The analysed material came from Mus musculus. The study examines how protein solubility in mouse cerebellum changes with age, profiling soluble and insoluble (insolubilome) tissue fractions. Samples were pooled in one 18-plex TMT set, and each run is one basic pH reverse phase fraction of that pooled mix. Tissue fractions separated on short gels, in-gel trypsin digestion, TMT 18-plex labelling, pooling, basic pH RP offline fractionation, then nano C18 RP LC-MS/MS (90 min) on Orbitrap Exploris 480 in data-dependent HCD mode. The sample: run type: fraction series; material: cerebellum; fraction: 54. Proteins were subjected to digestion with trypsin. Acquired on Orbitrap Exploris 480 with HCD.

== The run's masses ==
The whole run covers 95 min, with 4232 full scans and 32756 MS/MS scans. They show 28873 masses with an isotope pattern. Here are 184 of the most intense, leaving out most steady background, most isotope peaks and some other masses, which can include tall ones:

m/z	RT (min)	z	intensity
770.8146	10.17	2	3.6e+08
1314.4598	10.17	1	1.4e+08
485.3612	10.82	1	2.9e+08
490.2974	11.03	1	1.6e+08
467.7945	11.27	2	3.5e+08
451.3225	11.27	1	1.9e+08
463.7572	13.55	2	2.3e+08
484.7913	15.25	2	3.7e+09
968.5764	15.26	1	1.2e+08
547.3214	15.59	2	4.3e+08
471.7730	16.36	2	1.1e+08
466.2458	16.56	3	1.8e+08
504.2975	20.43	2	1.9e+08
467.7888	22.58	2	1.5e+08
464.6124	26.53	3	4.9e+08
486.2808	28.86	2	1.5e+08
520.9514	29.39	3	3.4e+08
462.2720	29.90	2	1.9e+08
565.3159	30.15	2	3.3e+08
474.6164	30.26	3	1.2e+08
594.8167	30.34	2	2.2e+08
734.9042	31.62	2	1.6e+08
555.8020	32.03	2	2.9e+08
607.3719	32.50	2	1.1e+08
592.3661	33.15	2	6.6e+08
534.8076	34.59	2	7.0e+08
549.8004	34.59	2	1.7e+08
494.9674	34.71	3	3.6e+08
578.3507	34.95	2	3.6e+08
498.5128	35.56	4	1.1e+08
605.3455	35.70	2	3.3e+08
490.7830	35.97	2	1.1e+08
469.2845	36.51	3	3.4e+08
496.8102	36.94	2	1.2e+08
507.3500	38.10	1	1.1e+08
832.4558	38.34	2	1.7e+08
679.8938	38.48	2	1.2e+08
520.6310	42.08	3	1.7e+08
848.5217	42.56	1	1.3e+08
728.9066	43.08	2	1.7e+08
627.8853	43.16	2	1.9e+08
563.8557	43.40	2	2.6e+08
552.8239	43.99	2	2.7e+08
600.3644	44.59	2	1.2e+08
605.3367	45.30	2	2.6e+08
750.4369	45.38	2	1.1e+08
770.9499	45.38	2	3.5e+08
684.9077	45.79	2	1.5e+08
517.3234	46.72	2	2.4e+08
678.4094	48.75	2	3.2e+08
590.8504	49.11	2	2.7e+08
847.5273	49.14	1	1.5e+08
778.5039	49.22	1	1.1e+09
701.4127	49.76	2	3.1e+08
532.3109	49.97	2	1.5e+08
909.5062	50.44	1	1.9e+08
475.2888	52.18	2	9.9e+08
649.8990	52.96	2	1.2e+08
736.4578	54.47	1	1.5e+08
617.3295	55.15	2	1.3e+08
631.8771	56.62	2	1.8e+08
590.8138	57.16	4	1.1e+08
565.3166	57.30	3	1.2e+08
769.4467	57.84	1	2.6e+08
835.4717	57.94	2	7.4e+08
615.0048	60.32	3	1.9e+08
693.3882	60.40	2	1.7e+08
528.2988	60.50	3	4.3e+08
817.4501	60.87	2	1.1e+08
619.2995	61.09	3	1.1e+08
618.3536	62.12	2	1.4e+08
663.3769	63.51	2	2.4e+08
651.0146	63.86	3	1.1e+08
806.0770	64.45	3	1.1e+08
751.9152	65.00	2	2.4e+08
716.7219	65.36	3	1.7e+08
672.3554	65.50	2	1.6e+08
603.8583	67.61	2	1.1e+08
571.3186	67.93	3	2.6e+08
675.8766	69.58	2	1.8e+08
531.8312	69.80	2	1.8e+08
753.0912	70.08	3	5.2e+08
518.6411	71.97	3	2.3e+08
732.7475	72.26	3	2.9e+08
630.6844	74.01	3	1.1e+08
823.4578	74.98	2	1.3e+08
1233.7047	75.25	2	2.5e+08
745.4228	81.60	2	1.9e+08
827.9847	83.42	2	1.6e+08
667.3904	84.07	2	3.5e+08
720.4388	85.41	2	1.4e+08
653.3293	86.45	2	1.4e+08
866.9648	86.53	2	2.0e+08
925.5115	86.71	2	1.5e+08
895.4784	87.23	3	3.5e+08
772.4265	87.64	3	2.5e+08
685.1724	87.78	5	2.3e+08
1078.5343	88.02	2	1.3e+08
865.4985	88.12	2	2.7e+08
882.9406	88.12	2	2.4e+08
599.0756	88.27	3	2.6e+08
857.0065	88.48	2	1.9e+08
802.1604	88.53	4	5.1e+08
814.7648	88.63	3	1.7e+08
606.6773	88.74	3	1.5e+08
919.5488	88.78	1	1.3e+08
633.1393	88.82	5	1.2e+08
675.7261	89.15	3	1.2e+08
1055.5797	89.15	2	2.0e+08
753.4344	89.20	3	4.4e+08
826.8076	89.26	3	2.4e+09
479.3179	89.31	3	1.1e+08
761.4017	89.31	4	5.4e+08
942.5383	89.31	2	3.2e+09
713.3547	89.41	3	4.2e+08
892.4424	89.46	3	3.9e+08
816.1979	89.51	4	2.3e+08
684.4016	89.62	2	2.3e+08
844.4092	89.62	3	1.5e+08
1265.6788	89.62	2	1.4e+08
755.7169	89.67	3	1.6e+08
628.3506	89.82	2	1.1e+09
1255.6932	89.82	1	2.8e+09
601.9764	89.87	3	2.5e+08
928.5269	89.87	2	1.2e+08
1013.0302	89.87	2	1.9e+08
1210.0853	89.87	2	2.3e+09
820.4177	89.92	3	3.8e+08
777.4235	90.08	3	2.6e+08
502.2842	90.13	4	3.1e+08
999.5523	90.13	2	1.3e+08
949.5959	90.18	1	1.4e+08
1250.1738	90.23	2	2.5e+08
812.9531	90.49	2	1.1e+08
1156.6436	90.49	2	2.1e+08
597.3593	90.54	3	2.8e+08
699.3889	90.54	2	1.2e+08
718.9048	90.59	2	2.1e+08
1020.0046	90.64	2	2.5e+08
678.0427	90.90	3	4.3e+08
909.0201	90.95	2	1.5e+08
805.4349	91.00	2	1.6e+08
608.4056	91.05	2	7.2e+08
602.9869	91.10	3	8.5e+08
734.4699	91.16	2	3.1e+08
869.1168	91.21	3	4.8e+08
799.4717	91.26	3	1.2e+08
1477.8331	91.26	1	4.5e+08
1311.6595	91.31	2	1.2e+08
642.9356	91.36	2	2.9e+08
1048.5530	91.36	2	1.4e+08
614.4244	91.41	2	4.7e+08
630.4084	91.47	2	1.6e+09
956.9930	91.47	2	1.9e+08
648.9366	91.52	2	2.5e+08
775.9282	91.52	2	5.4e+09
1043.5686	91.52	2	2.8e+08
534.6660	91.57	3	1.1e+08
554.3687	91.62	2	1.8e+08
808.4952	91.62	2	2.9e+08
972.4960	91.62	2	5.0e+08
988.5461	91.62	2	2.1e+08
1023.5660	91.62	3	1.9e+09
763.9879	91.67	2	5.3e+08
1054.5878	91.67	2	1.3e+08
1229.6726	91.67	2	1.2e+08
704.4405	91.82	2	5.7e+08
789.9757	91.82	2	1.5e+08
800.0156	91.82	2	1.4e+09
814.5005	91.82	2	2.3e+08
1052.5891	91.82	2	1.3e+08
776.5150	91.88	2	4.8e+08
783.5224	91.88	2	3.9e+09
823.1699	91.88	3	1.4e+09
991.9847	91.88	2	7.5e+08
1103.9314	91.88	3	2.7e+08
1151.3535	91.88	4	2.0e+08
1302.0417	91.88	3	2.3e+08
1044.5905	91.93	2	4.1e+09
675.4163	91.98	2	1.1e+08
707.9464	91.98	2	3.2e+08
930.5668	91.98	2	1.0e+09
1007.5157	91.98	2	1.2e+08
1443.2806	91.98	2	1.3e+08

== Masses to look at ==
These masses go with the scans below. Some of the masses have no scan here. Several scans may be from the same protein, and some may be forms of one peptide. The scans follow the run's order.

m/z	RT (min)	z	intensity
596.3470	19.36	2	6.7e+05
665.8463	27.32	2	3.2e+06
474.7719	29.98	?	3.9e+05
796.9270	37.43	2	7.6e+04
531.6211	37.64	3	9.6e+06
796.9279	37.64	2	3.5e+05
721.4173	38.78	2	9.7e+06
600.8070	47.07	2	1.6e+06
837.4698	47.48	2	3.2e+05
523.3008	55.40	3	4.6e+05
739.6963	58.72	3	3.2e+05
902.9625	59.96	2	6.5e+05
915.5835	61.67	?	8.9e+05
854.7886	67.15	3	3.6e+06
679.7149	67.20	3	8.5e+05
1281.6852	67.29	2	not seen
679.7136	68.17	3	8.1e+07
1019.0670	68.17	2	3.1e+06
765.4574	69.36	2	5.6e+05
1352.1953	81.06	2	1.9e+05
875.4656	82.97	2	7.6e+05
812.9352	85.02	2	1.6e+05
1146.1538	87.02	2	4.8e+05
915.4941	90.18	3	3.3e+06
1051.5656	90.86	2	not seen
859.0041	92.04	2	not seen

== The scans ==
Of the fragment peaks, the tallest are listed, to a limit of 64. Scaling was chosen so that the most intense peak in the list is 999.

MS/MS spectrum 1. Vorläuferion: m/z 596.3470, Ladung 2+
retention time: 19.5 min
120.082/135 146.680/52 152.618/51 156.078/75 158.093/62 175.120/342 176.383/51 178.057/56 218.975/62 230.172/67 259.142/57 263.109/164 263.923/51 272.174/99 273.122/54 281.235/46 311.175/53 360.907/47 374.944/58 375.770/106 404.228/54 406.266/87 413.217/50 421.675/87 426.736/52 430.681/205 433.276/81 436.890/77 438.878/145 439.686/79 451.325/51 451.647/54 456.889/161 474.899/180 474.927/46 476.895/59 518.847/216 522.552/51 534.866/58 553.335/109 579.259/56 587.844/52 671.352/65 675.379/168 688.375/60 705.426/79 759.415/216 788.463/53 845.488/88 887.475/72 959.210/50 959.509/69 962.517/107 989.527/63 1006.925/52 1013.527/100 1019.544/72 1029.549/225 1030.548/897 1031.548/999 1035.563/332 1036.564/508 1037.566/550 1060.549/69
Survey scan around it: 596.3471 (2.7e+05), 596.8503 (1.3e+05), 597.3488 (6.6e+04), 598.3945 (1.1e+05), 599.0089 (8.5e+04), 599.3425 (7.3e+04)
Peak assignments:
  158.093 y(1)-NH3
  175.120 y(1)
  259.142 y(2)-NH3
  404.228 y(4)
  433.276 b(1)
  671.352 y(8)-NH3
  675.379 b(5)
  688.375 y(8)
  759.415 y(9)
  788.463 b(6)
  845.488 b(7)
Call: (tmtpro)-QAGGGLGATR
Estimated confidence: highly likely, 90%

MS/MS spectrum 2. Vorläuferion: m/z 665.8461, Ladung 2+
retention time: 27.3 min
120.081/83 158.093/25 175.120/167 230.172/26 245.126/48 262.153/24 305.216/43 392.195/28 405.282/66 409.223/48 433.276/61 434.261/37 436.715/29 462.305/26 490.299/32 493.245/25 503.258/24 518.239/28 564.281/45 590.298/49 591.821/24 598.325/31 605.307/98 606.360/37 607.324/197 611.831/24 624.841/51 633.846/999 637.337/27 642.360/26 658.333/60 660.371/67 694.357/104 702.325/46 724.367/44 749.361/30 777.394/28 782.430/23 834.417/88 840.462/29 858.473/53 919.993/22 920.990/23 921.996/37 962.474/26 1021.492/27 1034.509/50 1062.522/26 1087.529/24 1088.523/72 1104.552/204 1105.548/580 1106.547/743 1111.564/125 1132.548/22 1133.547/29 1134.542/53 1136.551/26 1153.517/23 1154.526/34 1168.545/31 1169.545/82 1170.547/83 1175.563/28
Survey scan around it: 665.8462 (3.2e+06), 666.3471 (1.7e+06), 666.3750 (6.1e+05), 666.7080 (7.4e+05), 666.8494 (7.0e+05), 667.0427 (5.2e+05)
Peak assignments:
  120.081 imm F
  158.093 y(1)-NH3
  175.120 y(1)
  245.126 y(2)-NH3
  262.153 y(2)
  305.216 whole tag
  392.195 y(3)-NH3
  405.282 a(1)
  409.223 y(3)
  433.276 b(1)
  462.305 a(2)
  490.299 b(2)
  493.245 y(4)-NH3
  590.298 y(5)-NH3
  607.324 y(5)
  633.846 prec-CH4SO^2
  637.337 b(3)
  660.371 b(4)-CH4SO
  694.357 y(6)
  724.367 b(4)
  777.394 y(7)-CH4SO
  834.417 y(8)-CH4SO
  858.473 b(6)-CH4SO
Call: (tmtpro)-QGM(ox)SPTFSR
Estimated confidence: almost certain, 99%

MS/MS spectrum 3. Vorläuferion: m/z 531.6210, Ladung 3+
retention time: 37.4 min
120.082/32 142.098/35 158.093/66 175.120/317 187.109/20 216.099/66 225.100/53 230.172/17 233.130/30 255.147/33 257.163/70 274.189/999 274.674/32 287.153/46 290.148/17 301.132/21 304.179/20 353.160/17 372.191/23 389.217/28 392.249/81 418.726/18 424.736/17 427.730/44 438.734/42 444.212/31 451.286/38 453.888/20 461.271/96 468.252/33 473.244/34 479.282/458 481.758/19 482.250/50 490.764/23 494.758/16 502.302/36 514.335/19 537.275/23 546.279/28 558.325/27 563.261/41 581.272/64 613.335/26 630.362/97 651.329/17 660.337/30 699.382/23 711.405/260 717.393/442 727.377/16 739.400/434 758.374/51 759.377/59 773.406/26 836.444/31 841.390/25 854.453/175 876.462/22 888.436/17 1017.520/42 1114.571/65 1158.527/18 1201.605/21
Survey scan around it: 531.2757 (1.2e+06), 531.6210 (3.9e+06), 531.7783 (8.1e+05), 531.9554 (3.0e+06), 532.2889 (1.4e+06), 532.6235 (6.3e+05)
Peak assignments:
  158.093 y(1)-NH3
  175.120 y(1)
  216.099 internal SQ
  225.100 internal HS
  257.163 y(2)-NH3
  274.189 y(2)
  301.132 internal YH
  353.160 internal HSQ
  372.191 y(3)-NH3
  389.217 y(3)
  392.249 b(1)
  418.726 y(7)-H2O^2
  427.730 y(7)^2
  438.734 b(5)^2
  444.212 internal SQLD
  451.286 a(2)
  461.271 b(2)-H2O
  473.244 b(6)-H2O^2
  479.282 b(2)
  482.250 b(6)^2
  502.302 y(4)
  537.275 b(7)-H2O^2
  546.279 b(7)^2
  558.325 b(3)-H2O
  613.335 y(5)-NH3
  630.362 y(5)
  651.329 b(9)-H2O^2
  660.337 b(9)^2
  699.382 y(6)-H2O
  711.405 a(4)
  717.393 y(6)
  739.400 b(4)
  836.444 y(7)-H2O
  854.453 y(7)
  876.462 b(5)
  1017.520 y(8)
  1114.571 y(9)
  1201.605 y(10)
Call: (tmtpro)-SSPYHSQLDVR
Estimated confidence: almost certain, 99%

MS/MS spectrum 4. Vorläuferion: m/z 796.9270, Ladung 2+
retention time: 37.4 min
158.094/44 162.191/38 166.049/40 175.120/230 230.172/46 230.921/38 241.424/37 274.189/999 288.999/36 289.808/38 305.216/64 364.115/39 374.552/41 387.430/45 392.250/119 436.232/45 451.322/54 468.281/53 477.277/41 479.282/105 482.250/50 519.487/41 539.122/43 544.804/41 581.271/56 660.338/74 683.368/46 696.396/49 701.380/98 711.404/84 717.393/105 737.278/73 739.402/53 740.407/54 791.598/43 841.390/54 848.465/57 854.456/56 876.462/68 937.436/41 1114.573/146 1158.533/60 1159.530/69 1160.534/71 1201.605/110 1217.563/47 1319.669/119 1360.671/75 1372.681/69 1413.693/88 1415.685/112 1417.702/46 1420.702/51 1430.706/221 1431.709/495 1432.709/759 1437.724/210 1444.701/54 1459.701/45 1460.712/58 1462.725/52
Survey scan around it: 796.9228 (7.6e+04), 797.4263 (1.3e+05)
Same neutral mass as scan 3, at another charge and at about the same time. Recurring here: that scan's b(6)^2, b(9)^2, y(1), y(2), y(6), y(7), y(9) and y(10).
Peak assignments:
  158.094 y(1)-NH3
  175.120 y(1)
  274.189 y(2)
  305.216 whole tag
  392.250 b(1)
  479.282 b(2)
  482.250 b(6)^2
  660.338 b(9)^2
  711.404 a(4)
  717.393 y(6)
  739.402 b(4)
  848.465 a(5)
  854.456 y(7)
  876.462 b(5)
  1114.573 y(9)
  1201.605 y(10)
  1319.669 b(9)
Call: (tmtpro)-SSPYHSQLDVR
Estimated confidence: almost certain, 99%

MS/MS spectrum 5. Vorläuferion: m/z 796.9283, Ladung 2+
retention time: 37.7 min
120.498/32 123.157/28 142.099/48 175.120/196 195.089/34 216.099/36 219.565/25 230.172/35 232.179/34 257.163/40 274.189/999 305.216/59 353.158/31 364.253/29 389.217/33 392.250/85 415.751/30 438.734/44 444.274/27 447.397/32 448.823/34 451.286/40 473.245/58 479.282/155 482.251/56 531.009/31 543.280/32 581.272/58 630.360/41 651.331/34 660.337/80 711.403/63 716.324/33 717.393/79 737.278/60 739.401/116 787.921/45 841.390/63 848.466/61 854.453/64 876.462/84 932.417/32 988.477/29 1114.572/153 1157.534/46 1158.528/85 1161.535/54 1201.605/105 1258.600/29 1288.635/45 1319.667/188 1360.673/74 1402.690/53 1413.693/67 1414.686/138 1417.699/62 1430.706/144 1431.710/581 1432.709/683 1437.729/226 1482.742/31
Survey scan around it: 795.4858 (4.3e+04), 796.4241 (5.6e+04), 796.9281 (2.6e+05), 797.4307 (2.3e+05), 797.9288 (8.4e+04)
The same neutral mass as scan 3, at another charge and at about the same time. The peaks in common include that scan's y(1), y(2), y(3), y(5), y(6), y(7), y(9) and y(10).
Peak assignments:
  175.120 y(1)
  216.099 internal SQ
  257.163 y(2)-NH3
  274.189 y(2)
  305.216 whole tag
  353.158 internal HSQ
  364.253 a(1)
  389.217 y(3)
  392.250 b(1)
  438.734 b(5)^2
  451.286 a(2)
  473.245 b(6)-H2O^2
  479.282 b(2)
  482.251 b(6)^2
  630.360 y(5)
  651.331 b(9)-H2O^2
  660.337 b(9)^2
  711.403 a(4)
  717.393 y(6)
  739.401 b(4)
  787.921 prec-H2O^2
  848.466 a(5)
  854.453 y(7)
  876.462 b(5)
  1114.572 y(9)
  1201.605 y(10)
  1319.667 b(9)
Call: (tmtpro)-SSPYHSQLDVR
Estimated confidence: almost certain, 99%

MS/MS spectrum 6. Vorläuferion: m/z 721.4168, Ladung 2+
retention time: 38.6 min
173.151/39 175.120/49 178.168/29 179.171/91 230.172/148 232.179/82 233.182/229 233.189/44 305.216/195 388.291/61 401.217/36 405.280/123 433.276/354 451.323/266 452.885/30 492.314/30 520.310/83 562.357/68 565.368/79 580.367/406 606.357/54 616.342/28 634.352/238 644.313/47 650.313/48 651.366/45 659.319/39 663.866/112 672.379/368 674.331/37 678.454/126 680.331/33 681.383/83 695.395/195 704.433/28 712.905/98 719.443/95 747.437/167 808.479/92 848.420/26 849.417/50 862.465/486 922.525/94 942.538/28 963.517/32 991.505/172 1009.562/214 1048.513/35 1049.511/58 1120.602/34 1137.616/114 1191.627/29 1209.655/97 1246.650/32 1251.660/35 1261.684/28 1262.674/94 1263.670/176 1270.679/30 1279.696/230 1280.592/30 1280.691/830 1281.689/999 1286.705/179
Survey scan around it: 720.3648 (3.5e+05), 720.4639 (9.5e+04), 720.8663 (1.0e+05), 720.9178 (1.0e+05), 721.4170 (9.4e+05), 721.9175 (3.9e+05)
Peak assignments:
  305.216 whole tag
  405.280 a(1)
  433.276 b(1)
  451.323 y(1)
  492.314 a(2)
  520.310 b(2)
  562.357 y(2)-H2O
  580.367 y(2)
  606.357 a(3)
  616.342 b(3)-H2O
  634.352 b(3)
  695.395 y(3)
  712.905 prec-NH3^2
  719.443 a(4)
  747.437 b(4)
  808.479 y(4)
  862.465 b(5)
  922.525 y(5)
  963.517 a(6)
  991.505 b(6)
  1009.562 y(6)
Call: (tmtpro)-QSNLDEK(tmtpro)
Estimated confidence: almost certain, 99%

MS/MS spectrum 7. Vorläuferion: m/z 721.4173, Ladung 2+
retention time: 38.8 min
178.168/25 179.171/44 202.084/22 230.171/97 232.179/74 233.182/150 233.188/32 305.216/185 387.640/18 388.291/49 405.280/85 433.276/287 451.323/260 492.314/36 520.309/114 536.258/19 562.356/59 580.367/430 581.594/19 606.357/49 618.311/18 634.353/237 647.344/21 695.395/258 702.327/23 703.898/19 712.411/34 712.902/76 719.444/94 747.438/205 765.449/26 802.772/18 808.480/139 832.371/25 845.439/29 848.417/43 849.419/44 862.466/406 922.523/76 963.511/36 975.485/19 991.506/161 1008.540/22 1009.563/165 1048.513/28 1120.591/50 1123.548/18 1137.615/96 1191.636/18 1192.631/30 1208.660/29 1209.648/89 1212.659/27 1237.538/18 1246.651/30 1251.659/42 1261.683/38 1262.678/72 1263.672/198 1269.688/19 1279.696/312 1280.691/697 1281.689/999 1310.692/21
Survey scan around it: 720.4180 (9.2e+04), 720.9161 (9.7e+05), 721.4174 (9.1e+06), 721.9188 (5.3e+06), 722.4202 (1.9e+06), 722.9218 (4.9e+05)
The same precursor as scan 6 and at about the same time. Recurring here: scan 6's b(5), b(6), y(1), y(2), y(3), y(4), y(5) and y(6).
Peak assignments:
  202.084 internal SN
  305.216 whole tag
  405.280 a(1)
  433.276 b(1)
  451.323 y(1)
  492.314 a(2)
  520.309 b(2)
  562.356 y(2)-H2O
  580.367 y(2)
  606.357 a(3)
  634.353 b(3)
  695.395 y(3)
  712.411 prec-H2O^2
  712.902 prec-NH3^2
  719.444 a(4)
  747.438 b(4)
  808.480 y(4)
  845.439 b(5)-NH3
  862.466 b(5)
  922.523 y(5)
  963.511 a(6)
  991.506 b(6)
  1009.563 y(6)
Call: (tmtpro)-QSNLDEK(tmtpro)
Estimated confidence: almost certain, 99%

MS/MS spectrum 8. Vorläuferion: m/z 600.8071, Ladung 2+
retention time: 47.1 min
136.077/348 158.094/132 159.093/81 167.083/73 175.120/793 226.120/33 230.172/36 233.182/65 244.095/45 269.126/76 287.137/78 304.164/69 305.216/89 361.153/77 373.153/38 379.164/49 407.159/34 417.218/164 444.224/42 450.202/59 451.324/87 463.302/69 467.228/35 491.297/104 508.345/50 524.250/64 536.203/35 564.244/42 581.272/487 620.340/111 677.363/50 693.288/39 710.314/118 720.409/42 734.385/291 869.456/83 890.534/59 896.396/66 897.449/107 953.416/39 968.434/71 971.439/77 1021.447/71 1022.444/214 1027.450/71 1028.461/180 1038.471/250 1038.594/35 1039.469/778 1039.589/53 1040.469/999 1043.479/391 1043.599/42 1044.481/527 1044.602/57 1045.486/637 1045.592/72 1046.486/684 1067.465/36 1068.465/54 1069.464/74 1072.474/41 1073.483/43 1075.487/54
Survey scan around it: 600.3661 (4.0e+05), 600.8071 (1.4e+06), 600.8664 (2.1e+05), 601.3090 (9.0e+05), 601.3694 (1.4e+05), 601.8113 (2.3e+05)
Peak assignments:
  136.077 imm Y
  158.094 y(1)-NH3
  159.093 imm W
  175.120 y(1)
  244.095 internal EGG
  287.137 y(2)-NH3
  304.164 y(2)
  305.216 whole tag
  407.159 internal EGGY
  450.202 y(3)-NH3
  463.302 a(1)
  467.228 y(3)
  491.297 b(1)
  524.250 y(4)
  564.244 y(5)-NH3
  581.272 y(5)
  620.340 b(2)
  677.363 b(3)
  693.288 y(6)-NH3
  710.314 y(6)
  734.385 b(4)
  869.456 a(5)
  897.449 b(5)
Call: (tmtpro)-WEGGYER
Estimated confidence: almost certain, 99%

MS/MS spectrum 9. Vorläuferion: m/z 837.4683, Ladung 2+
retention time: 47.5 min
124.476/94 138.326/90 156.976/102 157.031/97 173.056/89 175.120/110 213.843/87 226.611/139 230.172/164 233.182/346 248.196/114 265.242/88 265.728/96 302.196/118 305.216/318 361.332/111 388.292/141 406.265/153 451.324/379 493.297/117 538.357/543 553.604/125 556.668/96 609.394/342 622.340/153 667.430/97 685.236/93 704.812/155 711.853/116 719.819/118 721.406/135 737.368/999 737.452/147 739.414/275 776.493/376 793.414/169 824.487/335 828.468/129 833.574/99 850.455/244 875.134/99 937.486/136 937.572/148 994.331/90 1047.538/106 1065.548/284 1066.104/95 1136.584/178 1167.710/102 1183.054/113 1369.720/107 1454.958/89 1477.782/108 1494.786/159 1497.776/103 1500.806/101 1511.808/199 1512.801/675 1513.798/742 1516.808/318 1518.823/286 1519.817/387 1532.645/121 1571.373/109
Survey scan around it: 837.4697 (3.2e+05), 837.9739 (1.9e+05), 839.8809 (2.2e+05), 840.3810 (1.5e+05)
Peak assignments:
  305.216 whole tag
  406.265 b(1)
  451.324 y(1)
  493.297 b(2)
  538.357 y(2)
  609.394 y(3)
  622.340 b(3)
  737.368 b(4)
  737.452 y(4)
  824.487 y(5)
  828.468 prec-H2O^2
  850.455 b(5)
  937.486 b(6)
  937.572 y(6)
  1047.538 b(7)-H2O
  1065.548 b(7)
  1136.584 b(8)
Call: (tmtpro)-TSEDISQASK(tmtpro)
Estimated confidence: almost certain, 99%

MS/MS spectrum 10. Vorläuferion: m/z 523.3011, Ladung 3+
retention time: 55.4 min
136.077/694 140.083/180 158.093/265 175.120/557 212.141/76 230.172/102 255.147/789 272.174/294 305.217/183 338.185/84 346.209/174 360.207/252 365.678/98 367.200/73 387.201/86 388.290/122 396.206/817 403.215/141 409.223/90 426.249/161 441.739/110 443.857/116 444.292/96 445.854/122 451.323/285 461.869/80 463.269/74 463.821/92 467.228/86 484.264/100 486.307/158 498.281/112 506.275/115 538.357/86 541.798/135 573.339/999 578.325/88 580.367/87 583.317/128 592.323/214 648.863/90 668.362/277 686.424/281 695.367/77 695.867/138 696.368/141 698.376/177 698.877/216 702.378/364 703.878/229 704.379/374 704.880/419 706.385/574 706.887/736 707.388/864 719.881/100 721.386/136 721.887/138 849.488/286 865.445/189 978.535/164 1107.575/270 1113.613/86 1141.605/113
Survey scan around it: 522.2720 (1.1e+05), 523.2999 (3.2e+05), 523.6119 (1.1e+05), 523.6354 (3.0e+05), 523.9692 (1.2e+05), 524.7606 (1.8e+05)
Peak assignments:
  136.077 imm Y
  158.093 y(1)-NH3
  175.120 y(1)
  255.147 y(2)-NH3
  272.174 y(2)
  305.217 whole tag
  360.207 b(3)^2
  441.739 b(4)^2
  486.307 y(4)
  498.281 b(5)^2
  541.798 b(6)^2
  573.339 y(5)
  583.317 b(7)-H2O^2
  592.323 b(7)^2
  648.863 b(8)^2
  686.424 y(6)
  702.378 b(3)-NH3
  849.488 y(7)
  865.445 b(4)-NH3
  978.535 y(8)
  1107.575 y(9)
Call: (tmtpro)-REEYISTLPR
Estimated confidence: almost certain, 99%

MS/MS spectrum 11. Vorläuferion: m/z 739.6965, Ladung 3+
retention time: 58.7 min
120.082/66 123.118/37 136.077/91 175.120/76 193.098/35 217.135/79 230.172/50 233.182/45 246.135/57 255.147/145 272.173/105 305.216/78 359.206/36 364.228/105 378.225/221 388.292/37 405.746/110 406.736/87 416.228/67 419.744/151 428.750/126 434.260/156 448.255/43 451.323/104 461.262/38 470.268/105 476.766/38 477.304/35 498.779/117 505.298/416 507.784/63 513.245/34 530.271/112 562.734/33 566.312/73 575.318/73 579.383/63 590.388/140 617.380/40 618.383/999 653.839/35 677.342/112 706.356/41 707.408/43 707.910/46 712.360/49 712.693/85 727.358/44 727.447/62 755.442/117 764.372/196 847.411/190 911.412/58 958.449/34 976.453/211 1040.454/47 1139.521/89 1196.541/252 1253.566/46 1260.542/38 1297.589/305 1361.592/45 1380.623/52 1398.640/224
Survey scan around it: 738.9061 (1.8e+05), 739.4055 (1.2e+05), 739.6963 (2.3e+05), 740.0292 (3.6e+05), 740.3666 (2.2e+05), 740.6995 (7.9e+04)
Peak assignments:
  120.082 imm F
  136.077 imm Y
  175.120 y(1)
  255.147 y(2)-NH3
  272.173 y(2)
  305.216 whole tag
  359.206 y(3)
  378.225 b(4)^2
  416.228 y(4)
  419.744 b(5)-H2O^2
  428.750 b(5)^2
  434.260 b(1)
  470.268 b(6)-H2O^2
  477.304 a(2)
  498.779 b(7)-H2O^2
  505.298 b(2)
  507.784 b(7)^2
  513.245 y(5)-NH3
  530.271 y(5)
  590.388 a(3)
  618.383 b(3)
  653.839 b(9)^2
  677.342 y(6)
  727.358 b(10)^2
  727.447 a(4)
  755.442 b(4)
  764.372 y(7)
  847.411 y(8)-CH4SO
  911.412 y(8)
  976.453 y(9)-CH4SO
  1040.454 y(9)
  1139.521 y(10)-CH4SO
  1196.541 y(11)-CH4SO
  1260.542 y(11)
  1297.589 y(12)-CH4SO
  1361.592 y(12)
  1398.640 y(13)-CH4SO
Call: (tmtpro)-EALHTTGYEM(ox)SFNGSPR
Estimated confidence: almost certain, 99%

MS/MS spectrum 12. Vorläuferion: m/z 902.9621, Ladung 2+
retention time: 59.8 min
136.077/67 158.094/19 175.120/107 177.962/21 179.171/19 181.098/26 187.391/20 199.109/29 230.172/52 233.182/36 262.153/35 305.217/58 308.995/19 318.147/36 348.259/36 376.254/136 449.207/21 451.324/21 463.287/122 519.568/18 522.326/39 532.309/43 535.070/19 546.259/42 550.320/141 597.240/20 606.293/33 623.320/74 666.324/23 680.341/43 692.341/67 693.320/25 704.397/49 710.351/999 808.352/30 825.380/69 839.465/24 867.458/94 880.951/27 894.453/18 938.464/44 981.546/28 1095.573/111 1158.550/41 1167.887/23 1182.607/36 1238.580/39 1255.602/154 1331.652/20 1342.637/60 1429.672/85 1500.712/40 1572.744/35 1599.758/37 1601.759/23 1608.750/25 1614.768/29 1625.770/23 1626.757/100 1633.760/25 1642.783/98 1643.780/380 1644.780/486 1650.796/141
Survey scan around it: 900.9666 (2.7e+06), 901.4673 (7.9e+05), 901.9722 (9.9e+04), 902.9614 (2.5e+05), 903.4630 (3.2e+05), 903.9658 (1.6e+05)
Peak assignments:
  136.077 imm Y
  158.094 y(1)-NH3
  175.120 y(1)
  181.098 internal PT-H2O
  199.109 internal PT
  262.153 y(2)
  305.217 whole tag
  318.147 internal PGY
  348.259 a(1)
  376.254 b(1)
  449.207 internal GYID
  463.287 b(2)
  522.326 a(3)
  532.309 b(3)-H2O
  546.259 internal PGYID
  550.320 b(3)
  606.293 y(5)-NH3
  623.320 y(5)
  692.341 y(6)-H2O
  693.320 y(6)-NH3
  704.397 b(5)
  710.351 y(6)
  808.352 y(7)-NH3
  825.380 y(7)
  839.465 a(6)
  867.458 b(6)
  894.453 prec-NH3^2
  938.464 y(8)
  1095.573 b(8)
  1158.550 y(10)
  1182.607 b(9)
  1238.580 y(11)-NH3
  1255.602 y(11)
  1342.637 y(12)
  1429.672 y(13)
Call: (tmtpro)-ASSPGYIDSPTYSR
Estimated confidence: almost certain, 99%

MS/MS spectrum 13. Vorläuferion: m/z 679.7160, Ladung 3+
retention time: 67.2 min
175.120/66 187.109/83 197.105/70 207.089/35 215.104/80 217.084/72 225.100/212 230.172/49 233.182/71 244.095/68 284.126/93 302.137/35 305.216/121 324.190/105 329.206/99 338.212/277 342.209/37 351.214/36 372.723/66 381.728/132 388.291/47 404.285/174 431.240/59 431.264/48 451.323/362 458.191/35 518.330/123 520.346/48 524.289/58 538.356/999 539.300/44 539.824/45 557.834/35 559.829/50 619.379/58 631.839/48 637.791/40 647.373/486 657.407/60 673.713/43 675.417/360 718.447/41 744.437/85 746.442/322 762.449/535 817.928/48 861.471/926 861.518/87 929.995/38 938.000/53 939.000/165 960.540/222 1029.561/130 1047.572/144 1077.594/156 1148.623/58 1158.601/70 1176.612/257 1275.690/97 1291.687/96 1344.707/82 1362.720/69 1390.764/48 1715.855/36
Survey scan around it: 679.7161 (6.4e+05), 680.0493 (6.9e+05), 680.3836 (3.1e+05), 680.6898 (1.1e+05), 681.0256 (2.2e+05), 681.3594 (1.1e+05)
Peak assignments:
  187.109 internal VS
  197.105 internal SH-CO
  207.089 internal SH-H2O
  215.104 internal VD
  217.084 internal SE
  225.100 internal SH
  244.095 internal NE
  284.126 internal DVS-H2O
  302.137 internal DVS
  305.216 whole tag
  329.206 y(3)-H2O^2
  338.212 y(3)^2
  372.723 y(4)-H2O^2
  381.728 y(4)^2
  404.285 b(1)
  431.264 y(5)^2
  451.323 y(1)
  458.191 internal NEVD
  518.330 b(2)
  520.346 y(2)-H2O
  538.356 y(2)
  539.300 y(7)^2
  619.379 a(3)
  647.373 b(3)
  657.407 y(3)-H2O
  673.713 prec-H2O^3
  675.417 y(3)
  718.447 a(4)
  744.437 y(4)-H2O
  746.442 b(4)
  762.449 y(4)
  861.471 b(5)
  861.518 y(5)
  960.540 b(6)
  1029.561 b(7)-H2O
  1047.572 b(7)
  1077.594 y(7)
  1148.623 a(8)
  1158.601 b(8)-H2O
  1176.612 b(8)
  1275.690 b(9)
  1291.687 y(9)
  1344.707 b(10)-H2O
  1362.720 b(10)
  1390.764 y(10)
Call: (tmtpro)-VNEVDVSEVSHSK(tmtpro)
Estimated confidence: almost certain, 99%

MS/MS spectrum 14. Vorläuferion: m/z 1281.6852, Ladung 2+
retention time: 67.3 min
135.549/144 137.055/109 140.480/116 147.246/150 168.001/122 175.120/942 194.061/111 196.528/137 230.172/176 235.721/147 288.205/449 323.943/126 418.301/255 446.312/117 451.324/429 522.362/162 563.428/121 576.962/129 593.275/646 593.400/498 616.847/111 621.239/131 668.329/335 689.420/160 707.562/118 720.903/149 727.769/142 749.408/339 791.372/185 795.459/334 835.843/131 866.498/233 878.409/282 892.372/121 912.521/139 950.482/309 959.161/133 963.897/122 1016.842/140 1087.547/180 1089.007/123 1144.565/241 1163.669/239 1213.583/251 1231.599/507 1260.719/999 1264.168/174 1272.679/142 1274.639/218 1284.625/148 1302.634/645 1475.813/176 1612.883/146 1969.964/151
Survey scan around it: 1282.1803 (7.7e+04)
Peak assignments:
  418.301 b(1)
  451.324 y(1)
  522.362 y(2)
  593.400 y(3)
  749.408 b(4)
  795.459 y(5)
  866.498 y(6)
  950.482 b(6)
  1087.547 b(7)
  1144.565 b(8)
  1163.669 y(9)
  1213.583 b(9)-H2O
  1231.599 b(9)
  1260.719 y(10)
  1272.679 prec-H2O^2
  1274.639 a(10)
  1284.625 b(10)-H2O
  1302.634 b(10)
  1475.813 y(13)
  1612.883 y(14)
  1969.964 b(17)
Call: (tmtpro)-ISEDSNHGSAPPSLASDAAK(tmtpro)
Estimated confidence: highly likely, 90%

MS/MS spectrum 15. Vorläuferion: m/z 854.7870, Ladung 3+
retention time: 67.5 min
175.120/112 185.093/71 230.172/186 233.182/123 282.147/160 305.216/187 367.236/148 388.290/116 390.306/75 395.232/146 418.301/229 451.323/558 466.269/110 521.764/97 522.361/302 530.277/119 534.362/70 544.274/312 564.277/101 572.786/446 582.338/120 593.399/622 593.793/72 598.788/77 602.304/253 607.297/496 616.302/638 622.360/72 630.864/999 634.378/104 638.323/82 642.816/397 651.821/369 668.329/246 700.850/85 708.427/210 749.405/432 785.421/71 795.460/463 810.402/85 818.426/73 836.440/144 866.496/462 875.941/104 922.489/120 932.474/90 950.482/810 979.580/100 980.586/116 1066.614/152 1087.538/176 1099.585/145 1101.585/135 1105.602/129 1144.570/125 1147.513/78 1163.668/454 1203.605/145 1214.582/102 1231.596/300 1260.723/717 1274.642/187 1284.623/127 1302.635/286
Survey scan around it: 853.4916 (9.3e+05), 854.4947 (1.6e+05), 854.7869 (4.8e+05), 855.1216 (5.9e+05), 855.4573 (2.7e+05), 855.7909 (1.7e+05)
Same neutral mass as scan 14, in a different charge state and at about the same time. Recurring here: scan 14's b(10), y(1), y(2), y(3), y(5), y(6), y(9) and y(10).
Peak assignments:
  185.093 internal PS
  282.147 internal PPS
  305.216 whole tag
  390.306 a(1)
  395.232 internal PPSL
  418.301 b(1)
  451.323 y(1)
  466.269 internal PPSLA
  522.361 y(2)
  544.274 b(7)^2
  564.277 b(8)-NH3^2
  572.786 b(8)^2
  582.338 y(9)^2
  593.399 y(3)
  607.297 b(9)-H2O^2
  616.302 b(9)^2
  630.864 y(10)^2
  634.378 b(3)
  642.816 b(10)-H2O^2
  651.821 b(10)^2
  708.427 y(4)
  749.405 b(4)
  795.460 y(5)
  818.426 b(5)-H2O
  836.440 b(5)
  866.496 y(6)
  875.941 b(15)-NH3^2
  922.489 a(6)
  932.474 b(6)-H2O
  950.482 b(6)
  979.580 y(7)
  980.586 y(7) 13C
  1066.614 y(8)
  1087.538 b(7)
  1144.570 b(8)
  1163.668 y(9)
  1203.605 a(9)
  1231.596 b(9)
  1260.723 y(10)
  1274.642 a(10)
  1284.623 b(10)-H2O
  1302.635 b(10)
Call: (tmtpro)-ISEDSNHGSAPPSLASDAAK(tmtpro)
Estimated confidence: almost certain, 99%

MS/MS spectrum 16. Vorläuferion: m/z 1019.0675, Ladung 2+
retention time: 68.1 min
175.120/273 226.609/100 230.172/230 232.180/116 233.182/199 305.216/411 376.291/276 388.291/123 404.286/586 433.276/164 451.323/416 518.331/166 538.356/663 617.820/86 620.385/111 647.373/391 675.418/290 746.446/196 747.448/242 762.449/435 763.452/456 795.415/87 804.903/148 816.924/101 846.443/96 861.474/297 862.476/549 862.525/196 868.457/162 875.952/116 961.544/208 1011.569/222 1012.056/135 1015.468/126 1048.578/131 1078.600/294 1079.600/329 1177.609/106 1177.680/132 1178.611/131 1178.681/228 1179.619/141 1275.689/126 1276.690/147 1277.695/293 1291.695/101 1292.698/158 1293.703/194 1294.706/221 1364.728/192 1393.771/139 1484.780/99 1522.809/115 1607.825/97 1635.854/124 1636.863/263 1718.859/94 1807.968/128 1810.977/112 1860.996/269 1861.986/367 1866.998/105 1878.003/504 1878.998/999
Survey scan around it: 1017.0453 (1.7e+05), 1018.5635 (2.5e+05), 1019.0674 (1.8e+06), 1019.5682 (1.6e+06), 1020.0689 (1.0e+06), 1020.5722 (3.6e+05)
Same neutral mass as scan 13, in a different charge state. The peaks in common include that scan's b(4), b(5), b(9), y(1), y(2), y(3), y(4) and y(9).
Peak assignments:
  305.216 whole tag
  376.291 a(1)
  404.286 b(1)
  451.323 y(1)
  518.331 b(2)
  538.356 y(2)
  647.373 b(3)
  675.418 y(3)
  746.446 b(4)
  762.449 y(4)
  861.474 b(5)
  1275.689 b(9)
  1276.690 b(9) 13C
  1291.695 y(9)
  1292.698 y(9) 13C
  1293.703 y(9) 13C2
  1294.706 y(9) 13C3
Call: (tmtpro)-VNEVDVSEVSHSK(tmtpro)
Estimated confidence: almost certain, 99%

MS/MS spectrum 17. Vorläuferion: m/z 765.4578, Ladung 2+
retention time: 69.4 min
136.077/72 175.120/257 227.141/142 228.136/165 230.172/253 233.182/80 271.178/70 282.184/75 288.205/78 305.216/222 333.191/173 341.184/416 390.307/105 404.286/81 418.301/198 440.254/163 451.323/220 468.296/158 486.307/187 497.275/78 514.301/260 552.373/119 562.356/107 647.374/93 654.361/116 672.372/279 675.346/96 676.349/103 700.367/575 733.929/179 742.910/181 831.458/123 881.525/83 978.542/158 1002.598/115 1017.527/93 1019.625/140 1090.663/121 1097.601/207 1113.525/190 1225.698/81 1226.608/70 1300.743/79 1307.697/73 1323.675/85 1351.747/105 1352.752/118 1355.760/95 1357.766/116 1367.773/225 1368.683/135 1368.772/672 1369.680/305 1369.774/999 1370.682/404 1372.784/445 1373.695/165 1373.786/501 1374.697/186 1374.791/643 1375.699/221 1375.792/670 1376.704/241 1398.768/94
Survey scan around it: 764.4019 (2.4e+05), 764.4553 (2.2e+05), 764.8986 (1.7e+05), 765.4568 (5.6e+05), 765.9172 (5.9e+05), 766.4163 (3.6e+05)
Peak assignments:
  227.141 b(2)
  305.216 whole tag
  341.184 b(3)
  440.254 b(4)
  451.323 y(1)
  552.373 y(2)
  978.542 b(9)
  1002.598 y(6)-NH3
  1019.625 y(6)
  1090.663 y(7)
Call: (ac)-ALNVAPVRDTK(tmtpro)
Estimated confidence: highly likely, 90%

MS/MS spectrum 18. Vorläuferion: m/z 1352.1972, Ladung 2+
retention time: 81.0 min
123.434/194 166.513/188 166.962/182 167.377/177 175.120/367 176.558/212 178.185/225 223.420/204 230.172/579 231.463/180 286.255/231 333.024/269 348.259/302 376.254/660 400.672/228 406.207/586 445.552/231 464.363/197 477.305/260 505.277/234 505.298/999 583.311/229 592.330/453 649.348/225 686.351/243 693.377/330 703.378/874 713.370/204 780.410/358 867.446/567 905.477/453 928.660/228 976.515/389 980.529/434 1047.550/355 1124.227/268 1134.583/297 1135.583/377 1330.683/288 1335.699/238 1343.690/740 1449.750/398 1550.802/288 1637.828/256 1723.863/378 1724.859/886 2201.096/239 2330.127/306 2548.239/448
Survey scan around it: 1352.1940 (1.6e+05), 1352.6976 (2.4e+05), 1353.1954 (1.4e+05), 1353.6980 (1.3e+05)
Peak assignments:
  175.120 y(1)
  348.259 a(1)
  376.254 b(1)
  406.207 y(4)
  477.305 a(2)
  505.277 y(5)
  505.298 b(2)
  592.330 b(3)
  686.351 y(7)-NH3
  693.377 b(4)
  703.378 y(7)
  780.410 b(5)
  867.446 b(6)
  905.477 y(9)
  976.515 y(10)
  980.529 b(7)
  1047.550 y(11)
  1134.583 y(12)
  1135.583 y(12) 13C
  1343.690 prec-NH3^2
  1723.863 y(18)
Call: (tmtpro)-AESTSSISSTNSLSAATTPTVGSSR
Estimated confidence: almost certain, 99%

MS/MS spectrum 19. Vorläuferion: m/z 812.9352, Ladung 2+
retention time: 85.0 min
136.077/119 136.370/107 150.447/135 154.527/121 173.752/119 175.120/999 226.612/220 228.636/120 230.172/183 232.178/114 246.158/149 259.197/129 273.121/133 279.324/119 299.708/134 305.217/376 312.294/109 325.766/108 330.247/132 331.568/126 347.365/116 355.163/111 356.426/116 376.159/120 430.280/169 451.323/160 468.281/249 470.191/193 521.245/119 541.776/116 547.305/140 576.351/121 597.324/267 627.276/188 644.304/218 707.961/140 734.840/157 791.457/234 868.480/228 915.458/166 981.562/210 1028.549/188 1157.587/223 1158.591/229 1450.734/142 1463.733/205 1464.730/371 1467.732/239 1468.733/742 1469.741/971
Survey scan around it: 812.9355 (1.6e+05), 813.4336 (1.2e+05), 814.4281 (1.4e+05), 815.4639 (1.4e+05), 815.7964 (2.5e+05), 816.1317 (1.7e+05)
Peak assignments:
  136.077 imm Y
  175.120 y(1)
  273.121 y(2)-NH3
  305.217 whole tag
  355.163 internal PEQ
  468.281 b(1)
  470.191 internal PEQD
  597.324 b(2)
  627.276 y(5)-NH3
  644.304 y(5)
  868.480 b(5)
  915.458 y(8)
  981.562 b(6)
  1028.549 y(9)
  1157.587 y(10)
  1158.591 y(10) 13C
Call: (tmtpro)-YELTGLPEQDR
Estimated confidence: almost certain, 99%

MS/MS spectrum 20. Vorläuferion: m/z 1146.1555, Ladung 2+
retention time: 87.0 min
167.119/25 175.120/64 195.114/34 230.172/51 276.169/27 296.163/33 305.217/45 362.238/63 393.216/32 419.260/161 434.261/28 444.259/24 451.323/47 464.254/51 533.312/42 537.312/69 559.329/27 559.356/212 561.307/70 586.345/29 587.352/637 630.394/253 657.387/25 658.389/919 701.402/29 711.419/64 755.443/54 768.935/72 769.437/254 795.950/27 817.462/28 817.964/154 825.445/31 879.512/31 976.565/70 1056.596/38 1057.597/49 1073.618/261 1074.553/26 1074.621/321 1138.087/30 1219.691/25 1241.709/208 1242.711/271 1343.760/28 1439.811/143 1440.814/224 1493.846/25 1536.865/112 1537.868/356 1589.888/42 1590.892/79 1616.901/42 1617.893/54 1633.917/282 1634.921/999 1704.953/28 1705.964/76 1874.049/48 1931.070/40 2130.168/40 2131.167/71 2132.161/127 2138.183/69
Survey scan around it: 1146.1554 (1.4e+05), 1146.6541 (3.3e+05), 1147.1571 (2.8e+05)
Peak assignments:
  167.119 internal PP-CO
  175.120 y(1)
  195.114 internal PP
  276.169 y(2)
  296.163 internal PPT
  305.217 whole tag
  362.238 b(1)
  393.216 internal PPPT
  419.260 b(2)
  444.259 y(4)
  464.254 internal PPTPA
  533.312 internal PPAPVA
  537.312 y(11)^2
  559.329 internal PPPAPV
  559.356 a(4)
  561.307 internal PPPTPA
  587.352 b(4)
  630.394 a(5)
  658.389 b(5)
  711.419 y(7)
  755.443 b(6)
  768.935 y(16)^2
  817.462 y(17)^2
  879.512 y(9)
  976.565 y(10)
  1056.596 y(11)-NH3
  1057.597 y(11)-NH3 13C
  1073.618 y(11)
  1074.621 y(11) 13C
  1241.709 y(13)
  1242.711 y(13) 13C
  1439.811 y(15)
  1440.814 y(15) 13C
  1536.865 y(16)
  1616.901 y(17)-NH3
  1617.893 y(17)-NH3 13C
  1633.917 y(17)
  1704.953 y(18)
Call: (tmtpro)-GGPAAPPPTPAPPPAPVAAPTR
Estimated confidence: almost certain, 99%

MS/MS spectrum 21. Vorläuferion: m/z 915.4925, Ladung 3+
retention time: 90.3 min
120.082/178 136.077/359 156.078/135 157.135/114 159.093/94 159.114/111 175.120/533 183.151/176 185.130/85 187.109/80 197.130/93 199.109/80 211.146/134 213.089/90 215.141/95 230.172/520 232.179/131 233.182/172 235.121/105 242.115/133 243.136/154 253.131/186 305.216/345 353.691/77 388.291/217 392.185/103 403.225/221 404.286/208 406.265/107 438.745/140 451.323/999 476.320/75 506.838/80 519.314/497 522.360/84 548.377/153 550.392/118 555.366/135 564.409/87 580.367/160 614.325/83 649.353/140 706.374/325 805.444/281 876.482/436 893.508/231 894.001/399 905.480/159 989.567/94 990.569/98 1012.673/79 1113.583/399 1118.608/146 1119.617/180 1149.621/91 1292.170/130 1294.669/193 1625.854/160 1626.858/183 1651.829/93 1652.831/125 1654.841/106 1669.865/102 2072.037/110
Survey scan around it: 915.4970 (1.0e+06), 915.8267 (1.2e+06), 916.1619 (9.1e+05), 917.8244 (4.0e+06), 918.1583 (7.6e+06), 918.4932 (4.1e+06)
Peak assignments:
  120.082 imm F
  305.216 whole tag
  404.286 b(1)
  451.323 y(1)
  519.314 b(2)
  550.392 y(2)
  1113.583 y(16)^2
Call: (tmtpro)-VDPTVENEETFMNRVEVK(tmtpro)
Estimated confidence: about even, 60%

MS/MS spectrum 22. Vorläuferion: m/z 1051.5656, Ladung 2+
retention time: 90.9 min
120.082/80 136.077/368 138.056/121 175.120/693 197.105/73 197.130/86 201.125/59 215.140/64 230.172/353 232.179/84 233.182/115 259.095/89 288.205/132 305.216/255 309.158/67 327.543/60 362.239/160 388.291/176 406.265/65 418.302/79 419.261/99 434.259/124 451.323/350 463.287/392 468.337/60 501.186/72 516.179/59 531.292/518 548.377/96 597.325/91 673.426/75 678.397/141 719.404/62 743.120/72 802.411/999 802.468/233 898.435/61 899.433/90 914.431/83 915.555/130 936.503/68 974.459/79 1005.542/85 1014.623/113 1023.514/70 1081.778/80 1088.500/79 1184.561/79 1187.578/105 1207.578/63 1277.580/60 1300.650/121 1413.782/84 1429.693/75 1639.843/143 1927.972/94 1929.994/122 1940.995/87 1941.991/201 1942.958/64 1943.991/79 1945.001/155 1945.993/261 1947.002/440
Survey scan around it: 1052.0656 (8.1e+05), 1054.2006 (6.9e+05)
Peak assignments:
  175.120 y(1)
  288.205 y(2)
  305.216 whole tag
  362.239 b(1)
  463.287 b(2)
  531.292 y(4)
  673.426 b(4)
  802.411 y(7)
  802.468 b(5)
  899.433 y(8)-H2O
  915.555 b(6)
  974.459 y(9)
  1014.623 b(7)
  1088.500 y(10)
  1187.578 y(11)
  1300.650 y(12)
  1429.693 y(13)
  1639.843 y(15)
Call: (tmtpro)-GTPLELVNGDGVDNEIR
Estimated confidence: almost certain, 99%

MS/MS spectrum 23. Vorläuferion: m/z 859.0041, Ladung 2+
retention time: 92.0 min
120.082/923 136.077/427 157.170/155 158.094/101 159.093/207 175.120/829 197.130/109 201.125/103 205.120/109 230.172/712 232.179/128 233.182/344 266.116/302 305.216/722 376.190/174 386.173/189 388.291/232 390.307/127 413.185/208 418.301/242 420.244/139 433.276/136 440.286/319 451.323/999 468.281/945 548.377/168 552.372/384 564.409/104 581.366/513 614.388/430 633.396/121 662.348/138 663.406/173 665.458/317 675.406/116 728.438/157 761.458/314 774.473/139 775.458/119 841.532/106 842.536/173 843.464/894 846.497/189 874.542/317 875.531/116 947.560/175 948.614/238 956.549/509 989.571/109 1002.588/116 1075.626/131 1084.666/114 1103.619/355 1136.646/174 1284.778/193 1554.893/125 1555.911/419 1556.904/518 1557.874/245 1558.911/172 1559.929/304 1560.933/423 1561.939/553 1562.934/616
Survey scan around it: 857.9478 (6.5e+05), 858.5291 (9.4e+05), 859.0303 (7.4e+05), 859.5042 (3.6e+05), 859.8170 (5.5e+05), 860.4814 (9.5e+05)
Peak assignments:
  120.082 imm F
  136.077 imm Y
  305.216 whole tag
  376.190 internal IFD
  440.286 a(1)
  451.323 y(1)
  468.281 b(1)
  581.366 b(2)
  614.388 y(2)
  728.438 b(3)
  761.458 y(3)
  843.464 b(4)
  874.542 y(4)
  956.549 b(5)
  989.571 y(5)
  1075.626 a(6)
  1103.619 b(6)
  1136.646 y(6)
Call: (tmtpro)-YIFDLFYK(tmtpro)
Estimated confidence: almost certain, 99%

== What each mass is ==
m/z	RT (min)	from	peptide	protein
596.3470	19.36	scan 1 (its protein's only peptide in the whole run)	(tmtpro)-QAGGGLGATR	Dennd6b (rests on one peptide)
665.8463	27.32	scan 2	(tmtpro)-QGM(ox)SPTFSR	Ablim3
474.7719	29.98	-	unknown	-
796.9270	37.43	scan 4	(tmtpro)-SSPYHSQLDVR	Ablim3
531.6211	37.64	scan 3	(tmtpro)-SSPYHSQLDVR	Ablim3
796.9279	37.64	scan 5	(tmtpro)-SSPYHSQLDVR	Ablim3
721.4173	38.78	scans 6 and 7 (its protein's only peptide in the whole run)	(tmtpro)-QSNLDEK(tmtpro)	Shank2 (rests on one peptide)
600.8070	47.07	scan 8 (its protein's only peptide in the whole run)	(tmtpro)-WEGGYER	Gtf2h2 (rests on one peptide)
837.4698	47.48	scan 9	(tmtpro)-TSEDISQASK(tmtpro)	Ablim3
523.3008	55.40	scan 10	(tmtpro)-REEYISTLPR	Arhgap5
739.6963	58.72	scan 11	(tmtpro)-EALHTTGYEM(ox)SFNGSPR	Ablim3
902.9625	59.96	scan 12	(tmtpro)-ASSPGYIDSPTYSR	Ablim3
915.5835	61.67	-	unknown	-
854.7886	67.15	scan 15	(tmtpro)-ISEDSNHGSAPPSLASDAAK(tmtpro)	Plcb1
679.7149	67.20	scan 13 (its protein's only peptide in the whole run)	(tmtpro)-VNEVDVSEVSHSK(tmtpro)	Dlg2 (rests on one peptide)
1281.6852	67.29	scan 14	(tmtpro)-ISEDSNHGSAPPSLASDAAK(tmtpro)	Plcb1
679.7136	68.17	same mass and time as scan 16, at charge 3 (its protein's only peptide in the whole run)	(tmtpro)-VNEVDVSEVSHSK(tmtpro)	Dlg2 (rests on one peptide)
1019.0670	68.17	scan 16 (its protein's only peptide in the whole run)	(tmtpro)-VNEVDVSEVSHSK(tmtpro)	Dlg2 (rests on one peptide)
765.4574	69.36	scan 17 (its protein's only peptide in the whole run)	(ac)-ALNVAPVRDTK(tmtpro)	Mbnl2 (rests on one peptide)
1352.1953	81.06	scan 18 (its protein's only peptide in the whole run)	(tmtpro)-AESTSSISSTNSLSAATTPTVGSSR	Sgip1 (rests on one peptide)
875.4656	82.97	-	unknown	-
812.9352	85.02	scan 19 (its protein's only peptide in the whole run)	(tmtpro)-YELTGLPEQDR	Abl2 (rests on one peptide)
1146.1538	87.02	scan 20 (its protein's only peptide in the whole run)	(tmtpro)-GGPAAPPPTPAPPPAPVAAPTR	Samd1 (rests on one peptide)
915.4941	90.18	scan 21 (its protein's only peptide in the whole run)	(tmtpro)-VDPTVENEETFMNRVEVK(tmtpro) (uncertain)	Morf4l1, if the peptide is right (rests on one peptide)
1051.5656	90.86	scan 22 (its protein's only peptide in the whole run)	(tmtpro)-GTPLELVNGDGVDNEIR	Pi4kb (rests on one peptide)
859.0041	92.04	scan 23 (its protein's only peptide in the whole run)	(tmtpro)-YIFDLFYK(tmtpro)	Bud31 (rests on one peptide)

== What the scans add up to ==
- Scans 2, 3, 4, 5, 9, 11 and 12: 5 peptides of Actin-binding LIM protein 3 (Ablim3, Q69ZX8). These scans cover residues 371-393, 407-417, 460-469 and 552-568 of its 682 residues.